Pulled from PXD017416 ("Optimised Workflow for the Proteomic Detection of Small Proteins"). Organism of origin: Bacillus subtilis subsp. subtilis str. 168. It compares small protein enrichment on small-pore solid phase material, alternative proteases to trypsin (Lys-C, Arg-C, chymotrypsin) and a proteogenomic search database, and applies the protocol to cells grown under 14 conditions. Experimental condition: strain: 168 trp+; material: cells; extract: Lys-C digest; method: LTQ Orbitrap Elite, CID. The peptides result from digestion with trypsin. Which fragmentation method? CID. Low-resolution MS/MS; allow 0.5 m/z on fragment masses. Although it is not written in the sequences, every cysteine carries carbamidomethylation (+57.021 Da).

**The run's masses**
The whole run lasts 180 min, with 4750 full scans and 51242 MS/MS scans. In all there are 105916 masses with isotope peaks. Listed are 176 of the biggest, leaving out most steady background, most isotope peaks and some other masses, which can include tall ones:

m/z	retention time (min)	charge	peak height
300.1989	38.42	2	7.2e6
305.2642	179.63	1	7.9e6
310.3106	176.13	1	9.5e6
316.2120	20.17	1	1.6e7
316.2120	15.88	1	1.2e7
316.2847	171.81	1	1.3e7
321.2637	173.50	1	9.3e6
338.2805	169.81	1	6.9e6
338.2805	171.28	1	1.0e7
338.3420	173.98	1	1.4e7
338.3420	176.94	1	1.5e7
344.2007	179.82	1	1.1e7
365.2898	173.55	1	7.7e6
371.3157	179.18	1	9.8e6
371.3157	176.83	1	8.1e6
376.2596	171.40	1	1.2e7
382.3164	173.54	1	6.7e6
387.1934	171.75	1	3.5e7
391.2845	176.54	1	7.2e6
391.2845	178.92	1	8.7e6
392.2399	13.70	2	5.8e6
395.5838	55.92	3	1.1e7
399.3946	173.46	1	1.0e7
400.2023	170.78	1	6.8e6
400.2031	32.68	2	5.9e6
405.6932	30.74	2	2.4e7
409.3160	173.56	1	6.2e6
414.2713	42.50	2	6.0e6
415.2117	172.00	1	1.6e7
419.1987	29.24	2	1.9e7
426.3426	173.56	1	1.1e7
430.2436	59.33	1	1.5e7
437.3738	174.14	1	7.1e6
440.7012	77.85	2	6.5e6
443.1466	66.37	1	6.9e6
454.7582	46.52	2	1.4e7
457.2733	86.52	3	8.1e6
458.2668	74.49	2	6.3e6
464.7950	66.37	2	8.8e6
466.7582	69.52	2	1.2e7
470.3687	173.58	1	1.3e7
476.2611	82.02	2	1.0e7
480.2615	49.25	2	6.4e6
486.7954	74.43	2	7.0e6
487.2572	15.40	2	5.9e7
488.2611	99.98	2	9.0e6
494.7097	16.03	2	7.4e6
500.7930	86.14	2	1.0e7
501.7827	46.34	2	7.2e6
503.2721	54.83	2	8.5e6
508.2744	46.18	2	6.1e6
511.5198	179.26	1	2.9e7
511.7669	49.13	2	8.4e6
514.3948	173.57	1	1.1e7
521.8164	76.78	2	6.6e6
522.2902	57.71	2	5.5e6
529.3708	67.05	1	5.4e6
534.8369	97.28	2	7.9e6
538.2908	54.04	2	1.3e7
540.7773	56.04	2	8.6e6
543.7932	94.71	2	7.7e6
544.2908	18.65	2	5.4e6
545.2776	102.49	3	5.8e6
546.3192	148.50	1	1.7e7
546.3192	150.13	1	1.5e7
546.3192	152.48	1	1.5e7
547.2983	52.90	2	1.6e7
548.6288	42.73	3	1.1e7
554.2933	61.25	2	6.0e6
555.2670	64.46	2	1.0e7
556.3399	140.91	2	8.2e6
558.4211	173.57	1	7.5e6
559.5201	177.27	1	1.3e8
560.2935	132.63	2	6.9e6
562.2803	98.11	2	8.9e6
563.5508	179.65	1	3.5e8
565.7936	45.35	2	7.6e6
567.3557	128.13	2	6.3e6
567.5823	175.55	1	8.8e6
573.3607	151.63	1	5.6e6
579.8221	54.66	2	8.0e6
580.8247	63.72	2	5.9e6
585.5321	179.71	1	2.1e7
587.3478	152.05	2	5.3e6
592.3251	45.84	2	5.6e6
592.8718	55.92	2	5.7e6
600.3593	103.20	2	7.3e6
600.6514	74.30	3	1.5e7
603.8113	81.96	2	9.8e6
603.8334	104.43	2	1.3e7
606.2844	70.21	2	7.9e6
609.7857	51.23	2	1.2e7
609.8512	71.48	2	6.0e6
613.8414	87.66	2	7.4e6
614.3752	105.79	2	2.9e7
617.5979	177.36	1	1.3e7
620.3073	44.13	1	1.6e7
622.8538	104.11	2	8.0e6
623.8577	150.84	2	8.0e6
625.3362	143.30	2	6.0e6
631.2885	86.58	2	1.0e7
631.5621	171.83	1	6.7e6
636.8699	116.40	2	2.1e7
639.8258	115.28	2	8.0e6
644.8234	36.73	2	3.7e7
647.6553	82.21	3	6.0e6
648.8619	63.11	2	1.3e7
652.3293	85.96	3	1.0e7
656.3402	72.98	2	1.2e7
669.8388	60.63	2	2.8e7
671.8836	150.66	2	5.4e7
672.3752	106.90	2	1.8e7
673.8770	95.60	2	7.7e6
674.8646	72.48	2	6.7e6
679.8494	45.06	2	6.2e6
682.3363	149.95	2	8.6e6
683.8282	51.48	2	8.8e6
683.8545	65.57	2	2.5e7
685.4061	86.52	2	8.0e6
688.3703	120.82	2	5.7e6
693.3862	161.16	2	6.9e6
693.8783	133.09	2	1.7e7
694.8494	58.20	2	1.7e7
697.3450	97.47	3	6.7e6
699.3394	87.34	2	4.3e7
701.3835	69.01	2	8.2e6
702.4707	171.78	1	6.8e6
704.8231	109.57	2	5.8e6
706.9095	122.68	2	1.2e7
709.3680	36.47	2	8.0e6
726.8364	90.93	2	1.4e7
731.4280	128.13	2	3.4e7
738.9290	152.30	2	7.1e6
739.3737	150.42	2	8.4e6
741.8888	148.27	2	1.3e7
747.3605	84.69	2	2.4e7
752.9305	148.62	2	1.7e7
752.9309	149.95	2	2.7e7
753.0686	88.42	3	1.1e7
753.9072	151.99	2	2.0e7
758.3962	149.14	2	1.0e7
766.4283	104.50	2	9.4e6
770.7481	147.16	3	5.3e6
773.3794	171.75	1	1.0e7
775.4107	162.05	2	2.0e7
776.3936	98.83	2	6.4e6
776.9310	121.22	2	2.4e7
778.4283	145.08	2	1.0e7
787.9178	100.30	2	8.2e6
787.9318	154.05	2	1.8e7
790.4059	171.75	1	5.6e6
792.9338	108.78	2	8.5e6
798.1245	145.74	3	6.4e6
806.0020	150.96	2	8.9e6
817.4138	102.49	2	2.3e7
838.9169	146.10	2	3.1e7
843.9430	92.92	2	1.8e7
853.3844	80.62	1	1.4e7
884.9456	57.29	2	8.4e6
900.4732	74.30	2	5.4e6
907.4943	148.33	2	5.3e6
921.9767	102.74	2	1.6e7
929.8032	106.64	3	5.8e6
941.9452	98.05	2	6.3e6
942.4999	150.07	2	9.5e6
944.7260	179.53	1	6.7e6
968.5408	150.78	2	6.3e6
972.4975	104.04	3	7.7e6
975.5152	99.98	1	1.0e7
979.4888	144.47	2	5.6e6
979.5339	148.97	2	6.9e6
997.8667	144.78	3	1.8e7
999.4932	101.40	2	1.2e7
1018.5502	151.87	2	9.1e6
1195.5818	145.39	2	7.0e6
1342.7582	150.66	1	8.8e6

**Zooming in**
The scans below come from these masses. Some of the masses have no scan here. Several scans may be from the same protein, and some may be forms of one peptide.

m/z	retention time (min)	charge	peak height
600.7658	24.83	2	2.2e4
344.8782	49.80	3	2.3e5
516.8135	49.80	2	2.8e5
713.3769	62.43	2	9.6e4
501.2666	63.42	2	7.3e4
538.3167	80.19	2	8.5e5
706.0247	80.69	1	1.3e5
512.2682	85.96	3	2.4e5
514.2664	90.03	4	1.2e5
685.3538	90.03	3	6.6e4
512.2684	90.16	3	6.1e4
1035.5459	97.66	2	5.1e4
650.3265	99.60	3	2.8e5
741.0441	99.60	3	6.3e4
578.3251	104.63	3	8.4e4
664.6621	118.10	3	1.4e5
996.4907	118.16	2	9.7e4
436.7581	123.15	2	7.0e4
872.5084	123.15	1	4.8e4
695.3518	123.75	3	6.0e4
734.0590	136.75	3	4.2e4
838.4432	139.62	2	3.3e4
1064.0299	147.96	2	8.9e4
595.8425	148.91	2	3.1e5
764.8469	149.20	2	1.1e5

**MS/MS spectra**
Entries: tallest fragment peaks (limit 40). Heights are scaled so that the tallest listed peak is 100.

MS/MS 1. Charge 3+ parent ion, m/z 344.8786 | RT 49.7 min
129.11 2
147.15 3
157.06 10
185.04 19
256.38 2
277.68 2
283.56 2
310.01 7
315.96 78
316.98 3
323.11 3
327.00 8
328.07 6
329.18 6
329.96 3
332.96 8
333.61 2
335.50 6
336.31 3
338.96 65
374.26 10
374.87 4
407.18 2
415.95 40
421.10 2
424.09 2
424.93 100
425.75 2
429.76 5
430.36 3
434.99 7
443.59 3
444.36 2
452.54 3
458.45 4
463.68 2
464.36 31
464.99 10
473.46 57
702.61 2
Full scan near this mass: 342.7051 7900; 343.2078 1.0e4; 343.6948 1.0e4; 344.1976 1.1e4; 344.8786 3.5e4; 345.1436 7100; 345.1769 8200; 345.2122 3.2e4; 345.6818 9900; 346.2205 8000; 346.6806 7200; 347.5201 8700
Annotation: y1 (147.15) | y6 2+ (374.26) | y7 2+ (424.93) | y8 2+ (473.46) | y8 3+ (315.96) | b2 (185.04) | y1-H2O (129.11) | y7-H2O 2+ (415.95) | y8-H2O 2+ (464.36) | a2 (157.06)
Assignment: SPTALRFLK
ID confidence: 99%

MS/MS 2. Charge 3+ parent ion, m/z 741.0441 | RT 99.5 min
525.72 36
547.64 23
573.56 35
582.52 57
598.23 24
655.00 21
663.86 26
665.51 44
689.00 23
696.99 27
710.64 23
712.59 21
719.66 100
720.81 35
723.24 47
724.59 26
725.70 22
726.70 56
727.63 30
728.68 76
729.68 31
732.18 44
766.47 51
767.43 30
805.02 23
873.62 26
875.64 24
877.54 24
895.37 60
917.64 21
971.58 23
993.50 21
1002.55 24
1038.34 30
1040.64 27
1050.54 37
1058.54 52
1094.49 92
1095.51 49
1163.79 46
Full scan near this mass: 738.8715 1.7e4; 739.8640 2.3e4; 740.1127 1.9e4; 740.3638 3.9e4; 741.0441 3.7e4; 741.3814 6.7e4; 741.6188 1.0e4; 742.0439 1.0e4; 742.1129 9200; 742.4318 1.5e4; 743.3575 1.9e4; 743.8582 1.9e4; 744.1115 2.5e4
Annotation: y6 (665.51) | y7 (766.47) | y8 (895.37) | y9 (1058.54) | b8 (1050.54) | b8 2+ (525.72) | b9 (1163.79) | b9 2+ (582.52) | b10 2+ (663.86) | b11 2+ (728.68) | b14 2+ (917.64) | b16 2+ (1002.55) | b17 2+ (1038.34) | y8-H2O (877.54) | b10-H2O 2+ (655.00) | b16-H2O 2+ (993.50) | y7 M+1 (767.43)
Assignment: [Carbamyl]-TKRTYDEILYETYNGIAK
ID confidence: 35%
Other possibilities: other - 65%

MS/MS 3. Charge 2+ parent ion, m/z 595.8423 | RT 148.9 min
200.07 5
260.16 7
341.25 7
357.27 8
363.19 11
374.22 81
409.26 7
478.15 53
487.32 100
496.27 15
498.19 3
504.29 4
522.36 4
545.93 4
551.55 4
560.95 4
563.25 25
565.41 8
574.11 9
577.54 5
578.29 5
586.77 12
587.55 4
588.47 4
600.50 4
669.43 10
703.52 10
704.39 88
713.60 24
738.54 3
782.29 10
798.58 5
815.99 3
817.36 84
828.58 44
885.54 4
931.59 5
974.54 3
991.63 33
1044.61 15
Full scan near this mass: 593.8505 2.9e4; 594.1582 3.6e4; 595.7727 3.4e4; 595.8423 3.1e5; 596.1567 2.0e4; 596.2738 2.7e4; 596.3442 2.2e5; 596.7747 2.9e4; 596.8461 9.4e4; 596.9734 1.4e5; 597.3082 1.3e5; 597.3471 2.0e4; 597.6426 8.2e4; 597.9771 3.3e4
Annotation: y2 (260.16) | y3 (374.22) | y4 (487.32) | y5 (600.50) | y6 (713.60) | y7 (828.58) | y8 (991.63) | y8 2+ (496.27) | y9 2+ (545.93) | b2 (200.07) | b3 (363.19) | b4 (478.15) | b6 (704.39) | b7 (817.36) | b8 (931.59) | b9 (1044.61) | y8-NH3 (974.54) | a5 (563.25) | prec-H2O 2+ (586.77)
Assignment: [Carbamyl]-GVYDILINLK
ID confidence: 90%

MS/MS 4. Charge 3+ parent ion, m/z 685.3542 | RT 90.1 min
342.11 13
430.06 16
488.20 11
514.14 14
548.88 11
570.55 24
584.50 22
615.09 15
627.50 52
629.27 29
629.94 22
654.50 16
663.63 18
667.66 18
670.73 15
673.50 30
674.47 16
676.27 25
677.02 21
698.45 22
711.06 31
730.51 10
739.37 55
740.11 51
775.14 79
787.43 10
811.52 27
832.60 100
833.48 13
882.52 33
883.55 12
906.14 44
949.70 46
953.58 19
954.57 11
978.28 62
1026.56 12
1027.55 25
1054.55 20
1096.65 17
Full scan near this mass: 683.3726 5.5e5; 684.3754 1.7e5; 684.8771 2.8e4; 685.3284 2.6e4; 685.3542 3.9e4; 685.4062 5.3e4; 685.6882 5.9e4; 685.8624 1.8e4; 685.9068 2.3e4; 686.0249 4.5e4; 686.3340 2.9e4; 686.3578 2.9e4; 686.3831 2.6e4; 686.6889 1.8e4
Annotation: y13 2+ (711.06) | y14 2+ (739.37) | y15 2+ (775.14) | y16 2+ (832.60) | y17 2+ (906.14) | y18 2+ (949.70) | y19 2+ (978.28) | b14 2+ (673.50) | y10-NH3 (1096.65) | y14-H2O 2+ (730.51) | b5-H2O (488.20)
Assignment: VGSFDAGYGSGYLARIVGHK
ID confidence: 90%

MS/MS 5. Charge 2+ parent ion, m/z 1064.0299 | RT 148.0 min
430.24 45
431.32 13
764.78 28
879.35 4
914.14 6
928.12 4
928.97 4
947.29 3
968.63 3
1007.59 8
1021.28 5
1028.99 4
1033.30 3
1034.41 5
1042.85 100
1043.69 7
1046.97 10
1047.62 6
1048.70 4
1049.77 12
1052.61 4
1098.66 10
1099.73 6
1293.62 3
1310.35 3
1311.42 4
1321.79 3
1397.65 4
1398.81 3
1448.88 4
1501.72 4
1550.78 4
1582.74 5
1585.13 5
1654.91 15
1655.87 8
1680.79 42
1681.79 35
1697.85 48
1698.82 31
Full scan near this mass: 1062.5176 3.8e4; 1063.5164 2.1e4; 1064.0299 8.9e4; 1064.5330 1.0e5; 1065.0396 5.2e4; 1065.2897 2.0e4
Annotation: y4 (430.24) | y13 2+ (764.78) | y16 2+ (914.14) | b14 (1582.74) | b15 (1697.85) | b9-H2O (947.29) | b15-NH3 (1680.79) | y4 M+1 (431.32) | b15-NH3 M+1 (1681.79) | b15 M+1 (1698.82)
Assignment: [Carbamyl]-AGEIADAFFNRSFLDPSVK
ID confidence: 25%
Other possibilities: other - 75%

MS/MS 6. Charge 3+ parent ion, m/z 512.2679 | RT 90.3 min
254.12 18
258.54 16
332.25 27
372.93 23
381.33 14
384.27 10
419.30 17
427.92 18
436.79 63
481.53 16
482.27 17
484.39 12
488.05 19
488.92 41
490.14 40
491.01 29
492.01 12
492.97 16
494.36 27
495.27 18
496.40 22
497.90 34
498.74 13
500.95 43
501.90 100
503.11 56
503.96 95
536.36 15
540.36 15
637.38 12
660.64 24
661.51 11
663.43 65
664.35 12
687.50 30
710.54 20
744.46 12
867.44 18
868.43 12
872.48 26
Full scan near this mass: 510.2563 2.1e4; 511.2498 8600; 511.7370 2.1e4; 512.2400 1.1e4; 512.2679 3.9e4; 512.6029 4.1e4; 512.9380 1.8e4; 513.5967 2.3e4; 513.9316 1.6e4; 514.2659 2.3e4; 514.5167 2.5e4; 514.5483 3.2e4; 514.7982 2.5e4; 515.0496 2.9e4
Annotation: y3 (419.30) | y5 (663.43) | y5 2+ (332.25) | b4 (540.36) | b5 (687.50) | b6 (744.46) | b6 2+ (372.93) | b7 (872.48) | b7 2+ (436.79) | b11 2+ (710.54) | b7-H2O 2+ (427.92) | y5 M+1 (664.35)
Assignment: [Carbamyl]-RKPDFGQFPRFP
ID confidence: 80%
Other possibilities: RK[Carbamyl]PDFGQFPRFP - 10%
The fragments leave the site open.

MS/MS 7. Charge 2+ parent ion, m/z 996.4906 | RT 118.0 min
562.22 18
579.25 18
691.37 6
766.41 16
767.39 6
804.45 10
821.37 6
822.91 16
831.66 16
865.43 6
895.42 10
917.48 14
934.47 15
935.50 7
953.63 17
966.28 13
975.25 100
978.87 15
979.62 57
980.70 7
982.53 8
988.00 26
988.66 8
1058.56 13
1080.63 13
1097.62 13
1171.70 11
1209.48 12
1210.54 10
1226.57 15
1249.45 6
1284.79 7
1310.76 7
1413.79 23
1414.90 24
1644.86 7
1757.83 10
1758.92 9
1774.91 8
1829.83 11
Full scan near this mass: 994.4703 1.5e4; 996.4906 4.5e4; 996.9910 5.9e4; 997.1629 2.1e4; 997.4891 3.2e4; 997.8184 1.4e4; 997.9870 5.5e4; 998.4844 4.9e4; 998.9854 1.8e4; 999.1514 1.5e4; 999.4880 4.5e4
Annotation: y7 (766.41) | y8 (895.42) | y9 (1058.56) | y10 (1171.70) | y11 (1284.79) | y12 (1413.79) | b4 (579.25) | b6 (821.37) | b7 (934.47) | b8 (1097.62) | b9 (1226.57) | b13 2+ (831.66) | b4-NH3 (562.22) | b5-NH3 (691.37) | b6-NH3 (804.45) | b7-NH3 (917.48) | b9-NH3 (1209.48) | b10-NH3 (1310.76) | b13-NH3 (1644.86) | b14-NH3 (1757.83) | y7 M+1 (767.39) | b7 M+1 (935.50) | b9-NH3 M+1 (1210.54) | y12 M+1 (1414.90) | b14-NH3 M+1 (1758.92)
Assignment: [Carbamyl]-RTYDEILYETYNGIAK
ID confidence: 90%

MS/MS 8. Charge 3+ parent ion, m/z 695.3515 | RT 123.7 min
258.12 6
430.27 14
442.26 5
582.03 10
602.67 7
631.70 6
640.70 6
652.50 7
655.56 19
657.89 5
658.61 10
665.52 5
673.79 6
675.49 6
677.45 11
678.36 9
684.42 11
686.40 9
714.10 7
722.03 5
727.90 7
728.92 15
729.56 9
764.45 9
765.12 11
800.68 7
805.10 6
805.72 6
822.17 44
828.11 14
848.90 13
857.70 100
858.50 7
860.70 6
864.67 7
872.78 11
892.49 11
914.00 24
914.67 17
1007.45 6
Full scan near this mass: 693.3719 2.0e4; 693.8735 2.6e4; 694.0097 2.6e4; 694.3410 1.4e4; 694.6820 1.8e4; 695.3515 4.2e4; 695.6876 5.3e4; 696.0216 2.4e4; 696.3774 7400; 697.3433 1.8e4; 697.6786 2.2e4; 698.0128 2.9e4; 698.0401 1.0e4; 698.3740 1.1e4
Annotation: y4 (430.27) | y6 (658.61) | y8 (892.49) | y10 2+ (582.03) | y11 2+ (655.56) | y12 2+ (728.92) | y13 2+ (764.45) | y14 2+ (822.17) | y15 2+ (857.70) | y16 2+ (914.00) | b3 (258.12) | b5 (442.26) | b13 2+ (714.10) | b15 2+ (828.11) | y15-NH3 2+ or y15-H2O 2+ (848.90)
Assignment: AGEIADAFFNRSFLDPSVK
ID confidence: 99%

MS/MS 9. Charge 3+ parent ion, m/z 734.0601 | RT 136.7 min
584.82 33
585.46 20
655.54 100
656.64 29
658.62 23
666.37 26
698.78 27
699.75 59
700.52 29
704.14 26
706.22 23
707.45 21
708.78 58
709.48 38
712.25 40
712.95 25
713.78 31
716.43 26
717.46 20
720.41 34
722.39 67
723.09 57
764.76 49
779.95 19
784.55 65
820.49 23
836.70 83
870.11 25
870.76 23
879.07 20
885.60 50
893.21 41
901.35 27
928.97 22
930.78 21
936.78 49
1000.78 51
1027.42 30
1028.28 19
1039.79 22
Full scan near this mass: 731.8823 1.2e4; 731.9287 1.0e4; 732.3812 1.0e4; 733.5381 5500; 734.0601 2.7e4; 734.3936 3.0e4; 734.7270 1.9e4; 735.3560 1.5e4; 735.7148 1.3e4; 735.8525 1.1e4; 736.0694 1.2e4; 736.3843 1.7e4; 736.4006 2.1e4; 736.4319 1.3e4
Annotation: y7 (655.54) | y9 (885.60) | y16 2+ (879.07) | b10 (1039.79) | b11 2+ (584.82) | b12 2+ (658.62) | b17 2+ (893.21) | b20 2+ (1027.42) | b13 2+ or y13 2+ (708.78) | y8 or b8 (784.55) | y7 M+1 (656.64)
Assignment: DADAAVQIVREFTEPAAVAVK
ID confidence: 90%

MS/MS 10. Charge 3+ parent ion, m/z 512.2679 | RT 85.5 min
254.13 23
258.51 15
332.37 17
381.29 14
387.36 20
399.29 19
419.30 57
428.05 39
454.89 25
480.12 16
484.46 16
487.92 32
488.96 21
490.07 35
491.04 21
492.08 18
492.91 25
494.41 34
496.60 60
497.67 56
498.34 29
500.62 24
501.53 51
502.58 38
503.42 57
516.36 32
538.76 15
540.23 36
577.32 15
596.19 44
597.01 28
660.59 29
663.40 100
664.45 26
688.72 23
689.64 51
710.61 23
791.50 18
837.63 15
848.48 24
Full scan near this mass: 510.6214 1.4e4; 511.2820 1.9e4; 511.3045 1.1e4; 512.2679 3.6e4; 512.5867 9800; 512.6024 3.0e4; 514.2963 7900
Annotation: y3 (419.30) | y4 (516.36) | y5 (663.40) | y5 2+ (332.37) | y6 (791.50) | y7 (848.48) | b4 (540.23) | b11 2+ (710.61) | y8 2+ or y4-H2O (498.34) | y5 M+1 (664.45)
Assignment: [Carbamyl]-RKPDFGQFPRFP
ID confidence: 70%
Other possibilities: RK[Carbamyl]PDFGQFPRFP - 15%
The fragments leave the site open.

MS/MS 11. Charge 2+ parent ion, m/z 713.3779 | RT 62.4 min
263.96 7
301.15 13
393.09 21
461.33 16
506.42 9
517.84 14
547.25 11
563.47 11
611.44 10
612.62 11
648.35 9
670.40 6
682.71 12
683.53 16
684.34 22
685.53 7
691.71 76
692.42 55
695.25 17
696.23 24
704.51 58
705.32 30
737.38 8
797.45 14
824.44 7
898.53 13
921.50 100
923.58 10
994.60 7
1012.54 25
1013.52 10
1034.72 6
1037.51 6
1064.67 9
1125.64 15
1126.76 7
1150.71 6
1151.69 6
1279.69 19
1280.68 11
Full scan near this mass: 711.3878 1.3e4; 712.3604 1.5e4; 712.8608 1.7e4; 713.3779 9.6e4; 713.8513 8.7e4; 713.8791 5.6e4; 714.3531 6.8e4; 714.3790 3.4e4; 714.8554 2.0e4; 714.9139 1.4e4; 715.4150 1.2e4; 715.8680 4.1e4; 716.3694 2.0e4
Annotation: b6 (737.38) | b7 (824.44) | b8 (923.58) | b9 (1037.51) | b10 (1150.71) | b11 (1279.69) | prec-H2O 2+ (704.51) | b10 M+1 (1151.69) | b11 M+1 (1280.68)
Assignment: NRYGFVSVNLEK
ID confidence: 80%
Other possibilities: other - 20%

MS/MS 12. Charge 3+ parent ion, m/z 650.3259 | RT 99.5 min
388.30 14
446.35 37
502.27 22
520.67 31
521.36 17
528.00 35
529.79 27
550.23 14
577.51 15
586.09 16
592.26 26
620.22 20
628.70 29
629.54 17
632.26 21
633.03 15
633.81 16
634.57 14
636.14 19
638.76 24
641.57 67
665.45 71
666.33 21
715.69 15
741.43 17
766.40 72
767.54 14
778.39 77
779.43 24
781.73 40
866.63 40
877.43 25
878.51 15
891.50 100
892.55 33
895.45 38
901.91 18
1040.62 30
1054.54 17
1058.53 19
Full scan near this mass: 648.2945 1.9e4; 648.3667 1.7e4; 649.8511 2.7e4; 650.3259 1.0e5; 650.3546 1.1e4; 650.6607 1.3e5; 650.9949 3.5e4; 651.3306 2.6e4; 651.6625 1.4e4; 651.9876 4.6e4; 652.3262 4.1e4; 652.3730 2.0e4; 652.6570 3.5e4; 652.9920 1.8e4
Relative to scan 7, this peptide measures about 43.01 Da lighter. The peaks in common include that scan's y7, y8 and y9. Moved by the same mass: scan 7's b6 to 778.39, b7 to 891.50, b8 to 1054.54.
Annotation: y4 (388.30) | y5 (502.27) | y6 (665.45) | y7 (766.40) | y8 (895.45) | y9 (1058.53) | y9 2+ (529.79) | b6 (778.39) | b7 (891.50) | b7 2+ (446.35) | b8 (1054.54) | b8 2+ (528.00) | b9 2+ (592.26) | b12 2+ (781.73) | b14 2+ (866.63) | b15 2+ (901.91) | y8-H2O (877.43) | b10-H2O 2+ or y11-H2O 2+ (633.81) | y6 M+1 (666.33) | y7 M+1 (767.54) | b6 M+1 (779.43) | y8-H2O M+1 (878.51) | b7 M+1 (892.55)
Assignment: RTYDEILYETYNGIAK
ID confidence: 99%

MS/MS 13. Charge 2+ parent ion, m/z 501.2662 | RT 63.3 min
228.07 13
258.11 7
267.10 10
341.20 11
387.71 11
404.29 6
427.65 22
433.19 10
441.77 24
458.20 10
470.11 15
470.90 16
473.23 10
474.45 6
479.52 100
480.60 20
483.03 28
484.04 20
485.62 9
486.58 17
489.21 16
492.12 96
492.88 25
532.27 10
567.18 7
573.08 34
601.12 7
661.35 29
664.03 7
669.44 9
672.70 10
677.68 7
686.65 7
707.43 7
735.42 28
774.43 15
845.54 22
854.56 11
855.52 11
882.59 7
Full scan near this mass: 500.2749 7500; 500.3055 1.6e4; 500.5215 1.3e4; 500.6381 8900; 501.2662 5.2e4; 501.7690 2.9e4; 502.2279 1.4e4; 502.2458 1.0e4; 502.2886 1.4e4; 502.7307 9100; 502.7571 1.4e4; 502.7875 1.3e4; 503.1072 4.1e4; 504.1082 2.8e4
Annotation: y4 (404.29) | y5 (532.27) | y6 (661.35) | y7 (774.43) | y7 2+ (387.71) | y8 (845.54) | b2 (228.07) | b3 (341.20) | b4 (470.11) | b6 (669.44) | b8 (855.52) | prec-H2O 2+ (492.12)
Assignment: [Carbamyl]-IAIEQAGEK
ID confidence: 85%
Other possibilities: other - 15%

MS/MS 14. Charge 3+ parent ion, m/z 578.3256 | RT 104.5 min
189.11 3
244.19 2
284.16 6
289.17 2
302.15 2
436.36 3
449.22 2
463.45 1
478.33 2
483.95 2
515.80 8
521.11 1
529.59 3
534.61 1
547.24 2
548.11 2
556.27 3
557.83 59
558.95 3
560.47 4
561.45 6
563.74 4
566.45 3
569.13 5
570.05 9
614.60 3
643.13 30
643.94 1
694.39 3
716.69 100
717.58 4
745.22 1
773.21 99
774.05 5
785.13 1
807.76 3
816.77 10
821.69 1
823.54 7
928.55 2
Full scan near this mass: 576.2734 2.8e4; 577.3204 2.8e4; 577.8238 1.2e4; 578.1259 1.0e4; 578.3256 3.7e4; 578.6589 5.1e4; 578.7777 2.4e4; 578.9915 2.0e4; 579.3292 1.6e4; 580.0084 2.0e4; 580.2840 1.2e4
Annotation: y9 2+ (529.59) | y11 2+ (614.60) | y12 2+ (643.13) | y13 2+ (716.69) | y14 2+ (773.21) | y14 3+ (515.80) | y15 2+ (816.77) | b2 (189.11) | b3 (302.15) | b4 (449.22) | b3-H2O (284.16)
Assignment: TSIFGGIIALNREVDK
ID confidence: 90%

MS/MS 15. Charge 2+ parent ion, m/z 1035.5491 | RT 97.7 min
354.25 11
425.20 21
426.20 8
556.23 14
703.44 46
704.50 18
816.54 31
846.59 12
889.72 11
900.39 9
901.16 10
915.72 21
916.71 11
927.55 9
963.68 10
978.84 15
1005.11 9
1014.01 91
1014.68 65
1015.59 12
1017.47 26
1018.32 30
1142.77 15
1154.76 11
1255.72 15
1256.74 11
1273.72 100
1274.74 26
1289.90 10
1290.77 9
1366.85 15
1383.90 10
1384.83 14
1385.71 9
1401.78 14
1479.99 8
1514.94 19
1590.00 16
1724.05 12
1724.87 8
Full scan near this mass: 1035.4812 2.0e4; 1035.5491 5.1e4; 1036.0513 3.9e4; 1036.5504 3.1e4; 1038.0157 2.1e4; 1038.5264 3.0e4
Annotation: y12 (1273.72) | y13 (1401.78) | y14 (1514.94) | y19 2+ (978.84) | b6 (556.23) | b15 (1479.99) | b17 (1724.05) | y12-H2O (1255.72) | y13-H2O (1383.90) | y13-NH3 (1384.83) | b4-H2O (354.25) | b5-H2O (425.20) | b5-H2O M+1 (426.20) | y12-H2O M+1 (1256.74) | y12 M+1 (1274.74) | y13-NH3 M+1 (1385.71) | b17 M+1 (1724.87)
Assignment: [Carbamyl]-AGVTAIIQPGGSIRDEDSIK
ID confidence: 40%
Other possibilities: other - 60%

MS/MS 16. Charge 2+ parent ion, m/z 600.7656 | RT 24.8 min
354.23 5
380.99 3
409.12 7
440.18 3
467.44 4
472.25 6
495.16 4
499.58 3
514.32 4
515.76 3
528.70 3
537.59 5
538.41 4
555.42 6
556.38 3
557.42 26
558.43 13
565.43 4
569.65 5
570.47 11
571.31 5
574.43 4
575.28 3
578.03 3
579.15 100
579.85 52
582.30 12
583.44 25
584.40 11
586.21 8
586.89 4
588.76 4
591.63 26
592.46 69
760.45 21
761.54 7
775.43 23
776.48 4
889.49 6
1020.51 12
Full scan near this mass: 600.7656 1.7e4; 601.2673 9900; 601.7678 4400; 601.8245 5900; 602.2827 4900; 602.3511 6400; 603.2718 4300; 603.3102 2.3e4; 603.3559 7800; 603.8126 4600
Annotation: y8 (775.43) | y9 (889.49) | y10 (1020.51) | b3-NH3 (409.12) | a4 (495.16) | prec-H2O 2+ (591.63) | y8 M+1 (776.48)
Assignment: [Carbamyl]-HMNPCGVGTGK
ID confidence: 40%
Other possibilities: other - 60%

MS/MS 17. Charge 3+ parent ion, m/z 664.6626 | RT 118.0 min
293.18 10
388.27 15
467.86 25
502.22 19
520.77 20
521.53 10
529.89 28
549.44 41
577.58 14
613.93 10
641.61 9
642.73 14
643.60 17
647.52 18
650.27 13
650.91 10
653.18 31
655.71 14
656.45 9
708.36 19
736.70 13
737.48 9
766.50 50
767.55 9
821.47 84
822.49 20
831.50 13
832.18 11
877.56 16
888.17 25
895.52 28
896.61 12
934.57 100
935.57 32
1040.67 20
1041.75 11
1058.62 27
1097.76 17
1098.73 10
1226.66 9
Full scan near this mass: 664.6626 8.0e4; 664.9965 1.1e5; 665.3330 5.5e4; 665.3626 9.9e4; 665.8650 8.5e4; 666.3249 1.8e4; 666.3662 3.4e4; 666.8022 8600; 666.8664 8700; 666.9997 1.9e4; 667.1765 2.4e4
The same neutral mass as scan 7, in a different charge state and at about the same time. The peaks in common include scan 7's b6, b7, b9, b13 2+, y7, y8 and y9.
Annotation: y4 (388.27) | y7 (766.50) | y8 (895.52) | y9 (1058.62) | y9 2+ (529.89) | b5 (708.36) | b6 (821.47) | b7 (934.57) | b7 2+ (467.86) | b8 2+ (549.44) | b9 (1226.66) | b9 2+ (613.93) | b13 2+ (831.50) | y6-H2O (647.52) | y8-H2O (877.56) | y10-H2O 2+ (577.58) | b14 2+ or y15-H2O 2+ (888.17) | y7 M+1 (767.55) | b6 M+1 (822.49) | y8 M+1 (896.61) | b7 M+1 (935.57)
Assignment: [Carbamyl]-RTYDEILYETYNGIAK
ID confidence: 80%
Other possibilities: other - 20%

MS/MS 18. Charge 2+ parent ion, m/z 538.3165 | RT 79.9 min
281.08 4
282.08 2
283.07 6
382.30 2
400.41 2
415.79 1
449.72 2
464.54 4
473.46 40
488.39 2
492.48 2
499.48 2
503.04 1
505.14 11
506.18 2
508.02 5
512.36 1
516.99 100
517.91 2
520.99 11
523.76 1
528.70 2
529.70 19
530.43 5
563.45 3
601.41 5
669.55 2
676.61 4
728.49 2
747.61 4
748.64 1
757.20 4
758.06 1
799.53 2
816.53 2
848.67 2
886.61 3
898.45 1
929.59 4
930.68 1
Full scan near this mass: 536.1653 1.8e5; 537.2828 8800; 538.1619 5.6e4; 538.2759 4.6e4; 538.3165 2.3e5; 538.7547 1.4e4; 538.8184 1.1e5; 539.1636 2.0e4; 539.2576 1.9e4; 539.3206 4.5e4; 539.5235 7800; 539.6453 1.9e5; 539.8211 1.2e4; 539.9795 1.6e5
Annotation: y4 (563.45) | y5 (676.61) | y6 (747.61) | y7 (848.67) | y8 2+ (473.46) | b4 (400.41) | b7 (816.53) | b8 (929.59) | b4-H2O (382.30) | b7-NH3 (799.53) | prec-H2O 2+ (529.70) | y6 M+1 (748.64) | b8 M+1 (930.68)
Assignment: [Carbamyl]-SPTALRFLK
ID confidence: 85%
Other possibilities: other - 15%

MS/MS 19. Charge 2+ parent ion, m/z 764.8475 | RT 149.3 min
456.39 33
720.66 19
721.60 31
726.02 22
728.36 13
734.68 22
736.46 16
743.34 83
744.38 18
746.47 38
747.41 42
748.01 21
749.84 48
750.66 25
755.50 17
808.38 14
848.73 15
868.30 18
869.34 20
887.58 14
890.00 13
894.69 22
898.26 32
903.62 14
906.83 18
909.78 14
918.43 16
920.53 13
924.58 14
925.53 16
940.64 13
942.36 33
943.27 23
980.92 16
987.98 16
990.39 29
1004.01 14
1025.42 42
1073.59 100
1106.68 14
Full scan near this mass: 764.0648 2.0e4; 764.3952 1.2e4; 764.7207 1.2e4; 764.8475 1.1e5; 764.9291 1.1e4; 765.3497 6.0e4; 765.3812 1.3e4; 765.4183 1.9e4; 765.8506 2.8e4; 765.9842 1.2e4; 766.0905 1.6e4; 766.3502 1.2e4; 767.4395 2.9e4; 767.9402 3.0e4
Annotation: no ion series assigned
Assignment: unassigned

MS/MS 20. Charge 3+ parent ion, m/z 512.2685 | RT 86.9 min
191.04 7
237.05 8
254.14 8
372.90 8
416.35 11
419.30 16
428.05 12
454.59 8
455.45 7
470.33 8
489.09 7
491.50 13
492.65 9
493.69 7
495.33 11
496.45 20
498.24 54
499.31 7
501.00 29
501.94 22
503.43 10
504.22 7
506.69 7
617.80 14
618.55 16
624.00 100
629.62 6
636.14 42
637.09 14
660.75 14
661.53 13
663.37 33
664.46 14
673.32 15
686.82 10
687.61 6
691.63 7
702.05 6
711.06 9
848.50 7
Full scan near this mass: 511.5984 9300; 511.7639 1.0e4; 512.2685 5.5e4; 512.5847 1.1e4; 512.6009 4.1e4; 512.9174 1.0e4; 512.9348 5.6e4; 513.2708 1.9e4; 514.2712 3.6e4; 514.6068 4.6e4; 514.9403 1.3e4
Annotation: y3 (419.30) | y5 (663.37) | y7 (848.50) | b6 2+ (372.90) | y8 2+ or y4-H2O (498.24) | y5 M+1 (664.46)
Assignment: [Carbamyl]-RKPDFGQFPRFP
ID confidence: 70%
Other possibilities: RK[Carbamyl]PDFGQFPRFP - 10%; other - 20%
The fragments leave the site open.

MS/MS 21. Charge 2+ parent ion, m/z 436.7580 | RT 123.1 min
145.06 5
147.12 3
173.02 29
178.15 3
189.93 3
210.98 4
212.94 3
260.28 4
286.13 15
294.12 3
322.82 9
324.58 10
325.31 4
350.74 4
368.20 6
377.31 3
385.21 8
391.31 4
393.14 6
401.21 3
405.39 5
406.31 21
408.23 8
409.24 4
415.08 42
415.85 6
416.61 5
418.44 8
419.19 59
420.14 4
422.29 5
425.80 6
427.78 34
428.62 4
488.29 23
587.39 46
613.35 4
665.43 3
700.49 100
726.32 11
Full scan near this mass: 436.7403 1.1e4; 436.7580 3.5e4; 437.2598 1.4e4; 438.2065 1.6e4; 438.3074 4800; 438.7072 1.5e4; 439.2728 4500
Annotation: y1 (147.12) | y2 (260.28) | y4 (488.29) | y5 (587.39) | y6 (700.49) | y6 2+ (350.74) | b1 (173.02) | b2 (286.13) | b3 (385.21) | b5 (613.35) | b6 (726.32) | a1 (145.06) | prec-H2O 2+ (427.78)
Assignment: [Carbamyl]-ELVDILK
ID confidence: 90%

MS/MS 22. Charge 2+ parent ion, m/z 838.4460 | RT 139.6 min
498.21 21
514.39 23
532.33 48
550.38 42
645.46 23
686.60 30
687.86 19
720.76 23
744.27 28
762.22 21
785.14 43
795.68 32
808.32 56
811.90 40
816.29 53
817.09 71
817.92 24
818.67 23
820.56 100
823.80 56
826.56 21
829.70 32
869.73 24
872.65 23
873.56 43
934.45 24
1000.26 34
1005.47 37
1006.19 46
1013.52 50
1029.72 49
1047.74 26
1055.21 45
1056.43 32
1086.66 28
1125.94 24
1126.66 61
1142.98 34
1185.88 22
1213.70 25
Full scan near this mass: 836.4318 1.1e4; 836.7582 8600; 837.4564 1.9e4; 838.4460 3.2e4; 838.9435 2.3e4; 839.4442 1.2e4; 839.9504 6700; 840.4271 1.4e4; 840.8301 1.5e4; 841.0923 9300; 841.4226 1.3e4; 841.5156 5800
Annotation: y6 (550.38) | y11 (1047.74) | b6 (686.60) | b9 (1013.52) | b10 (1126.66) | b11 (1213.70) | b4-H2O (498.21) | y7-H2O or y13 2+ (645.46) | prec-H2O 2+ (829.70)
Assignment: [Carbamyl]-ELTELGVEVISTGGTK
ID confidence: 90%

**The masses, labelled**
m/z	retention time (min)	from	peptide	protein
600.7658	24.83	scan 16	[Carbamyl]-HMNPCGVGTGK (only a guess)	purH, if the peptide is right
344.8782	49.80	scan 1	SPTALRFLK	menB
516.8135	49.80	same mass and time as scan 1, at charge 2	SPTALRFLK	menB
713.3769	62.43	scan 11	NRYGFVSVNLEK (uncertain)	gmuD, if the peptide is right
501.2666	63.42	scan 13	[Carbamyl]-IAIEQAGEK	purH
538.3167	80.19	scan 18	[Carbamyl]-SPTALRFLK	menB
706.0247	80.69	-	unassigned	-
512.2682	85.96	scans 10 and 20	[Carbamyl]-RKPDFGQFPRFP (site uncertain)	menB
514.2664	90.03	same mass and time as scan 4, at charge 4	VGSFDAGYGSGYLARIVGHK	menB
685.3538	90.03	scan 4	VGSFDAGYGSGYLARIVGHK	menB
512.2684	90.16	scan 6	[Carbamyl]-RKPDFGQFPRFP (site uncertain)	menB
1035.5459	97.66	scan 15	[Carbamyl]-AGVTAIIQPGGSIRDEDSIK (only a guess)	purH, if the peptide is right
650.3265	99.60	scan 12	RTYDEILYETYNGIAK	menB
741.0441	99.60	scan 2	[Carbamyl]-TKRTYDEILYETYNGIAK (only a guess)	menB, if the peptide is right
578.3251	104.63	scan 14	TSIFGGIIALNREVDK	purH
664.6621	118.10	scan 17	[Carbamyl]-RTYDEILYETYNGIAK (uncertain)	menB, if the peptide is right
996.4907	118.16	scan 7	[Carbamyl]-RTYDEILYETYNGIAK	menB
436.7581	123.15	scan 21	[Carbamyl]-ELVDILK	gmuD
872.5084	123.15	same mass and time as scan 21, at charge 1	[Carbamyl]-ELVDILK	gmuD
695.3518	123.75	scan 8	AGEIADAFFNRSFLDPSVK	gmuD
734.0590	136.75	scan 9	DADAAVQIVREFTEPAAVAVK	purH
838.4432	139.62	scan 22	[Carbamyl]-ELTELGVEVISTGGTK	purH
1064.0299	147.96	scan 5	[Carbamyl]-AGEIADAFFNRSFLDPSVK (only a guess)	gmuD, if the peptide is right
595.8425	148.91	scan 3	[Carbamyl]-GVYDILINLK	gmuD
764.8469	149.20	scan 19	unassigned	-

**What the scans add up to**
- Scans 1, 4, 6, 7, 10, 12 and 18: 4 peptides of 1,4-dihydroxy-2-naphthoyl-CoA synthase (menB, P23966). These scans cover residues 8-23, 145-164, 211-219 and 260-271 of its 271 residues. Scans 2, 17 and 20 may belong here too.
- Scans 3, 8 and 21: 3 peptides of 6-phospho-beta-glucosidase GmuD (gmuD, O05508). These scans cover residues 242-260, 266-272 and 347-356 of its 465 residues. Scans 5 and 11 may belong here too.
- Scans 9, 13, 14 and 22: 4 peptides of Bifunctional purine biosynthesis protein PurH (purH, P12048). These scans cover residues 22-37, 254-274, 300-315 and 442-450 of its 512 residues. Scans 15 and 16 may belong here too.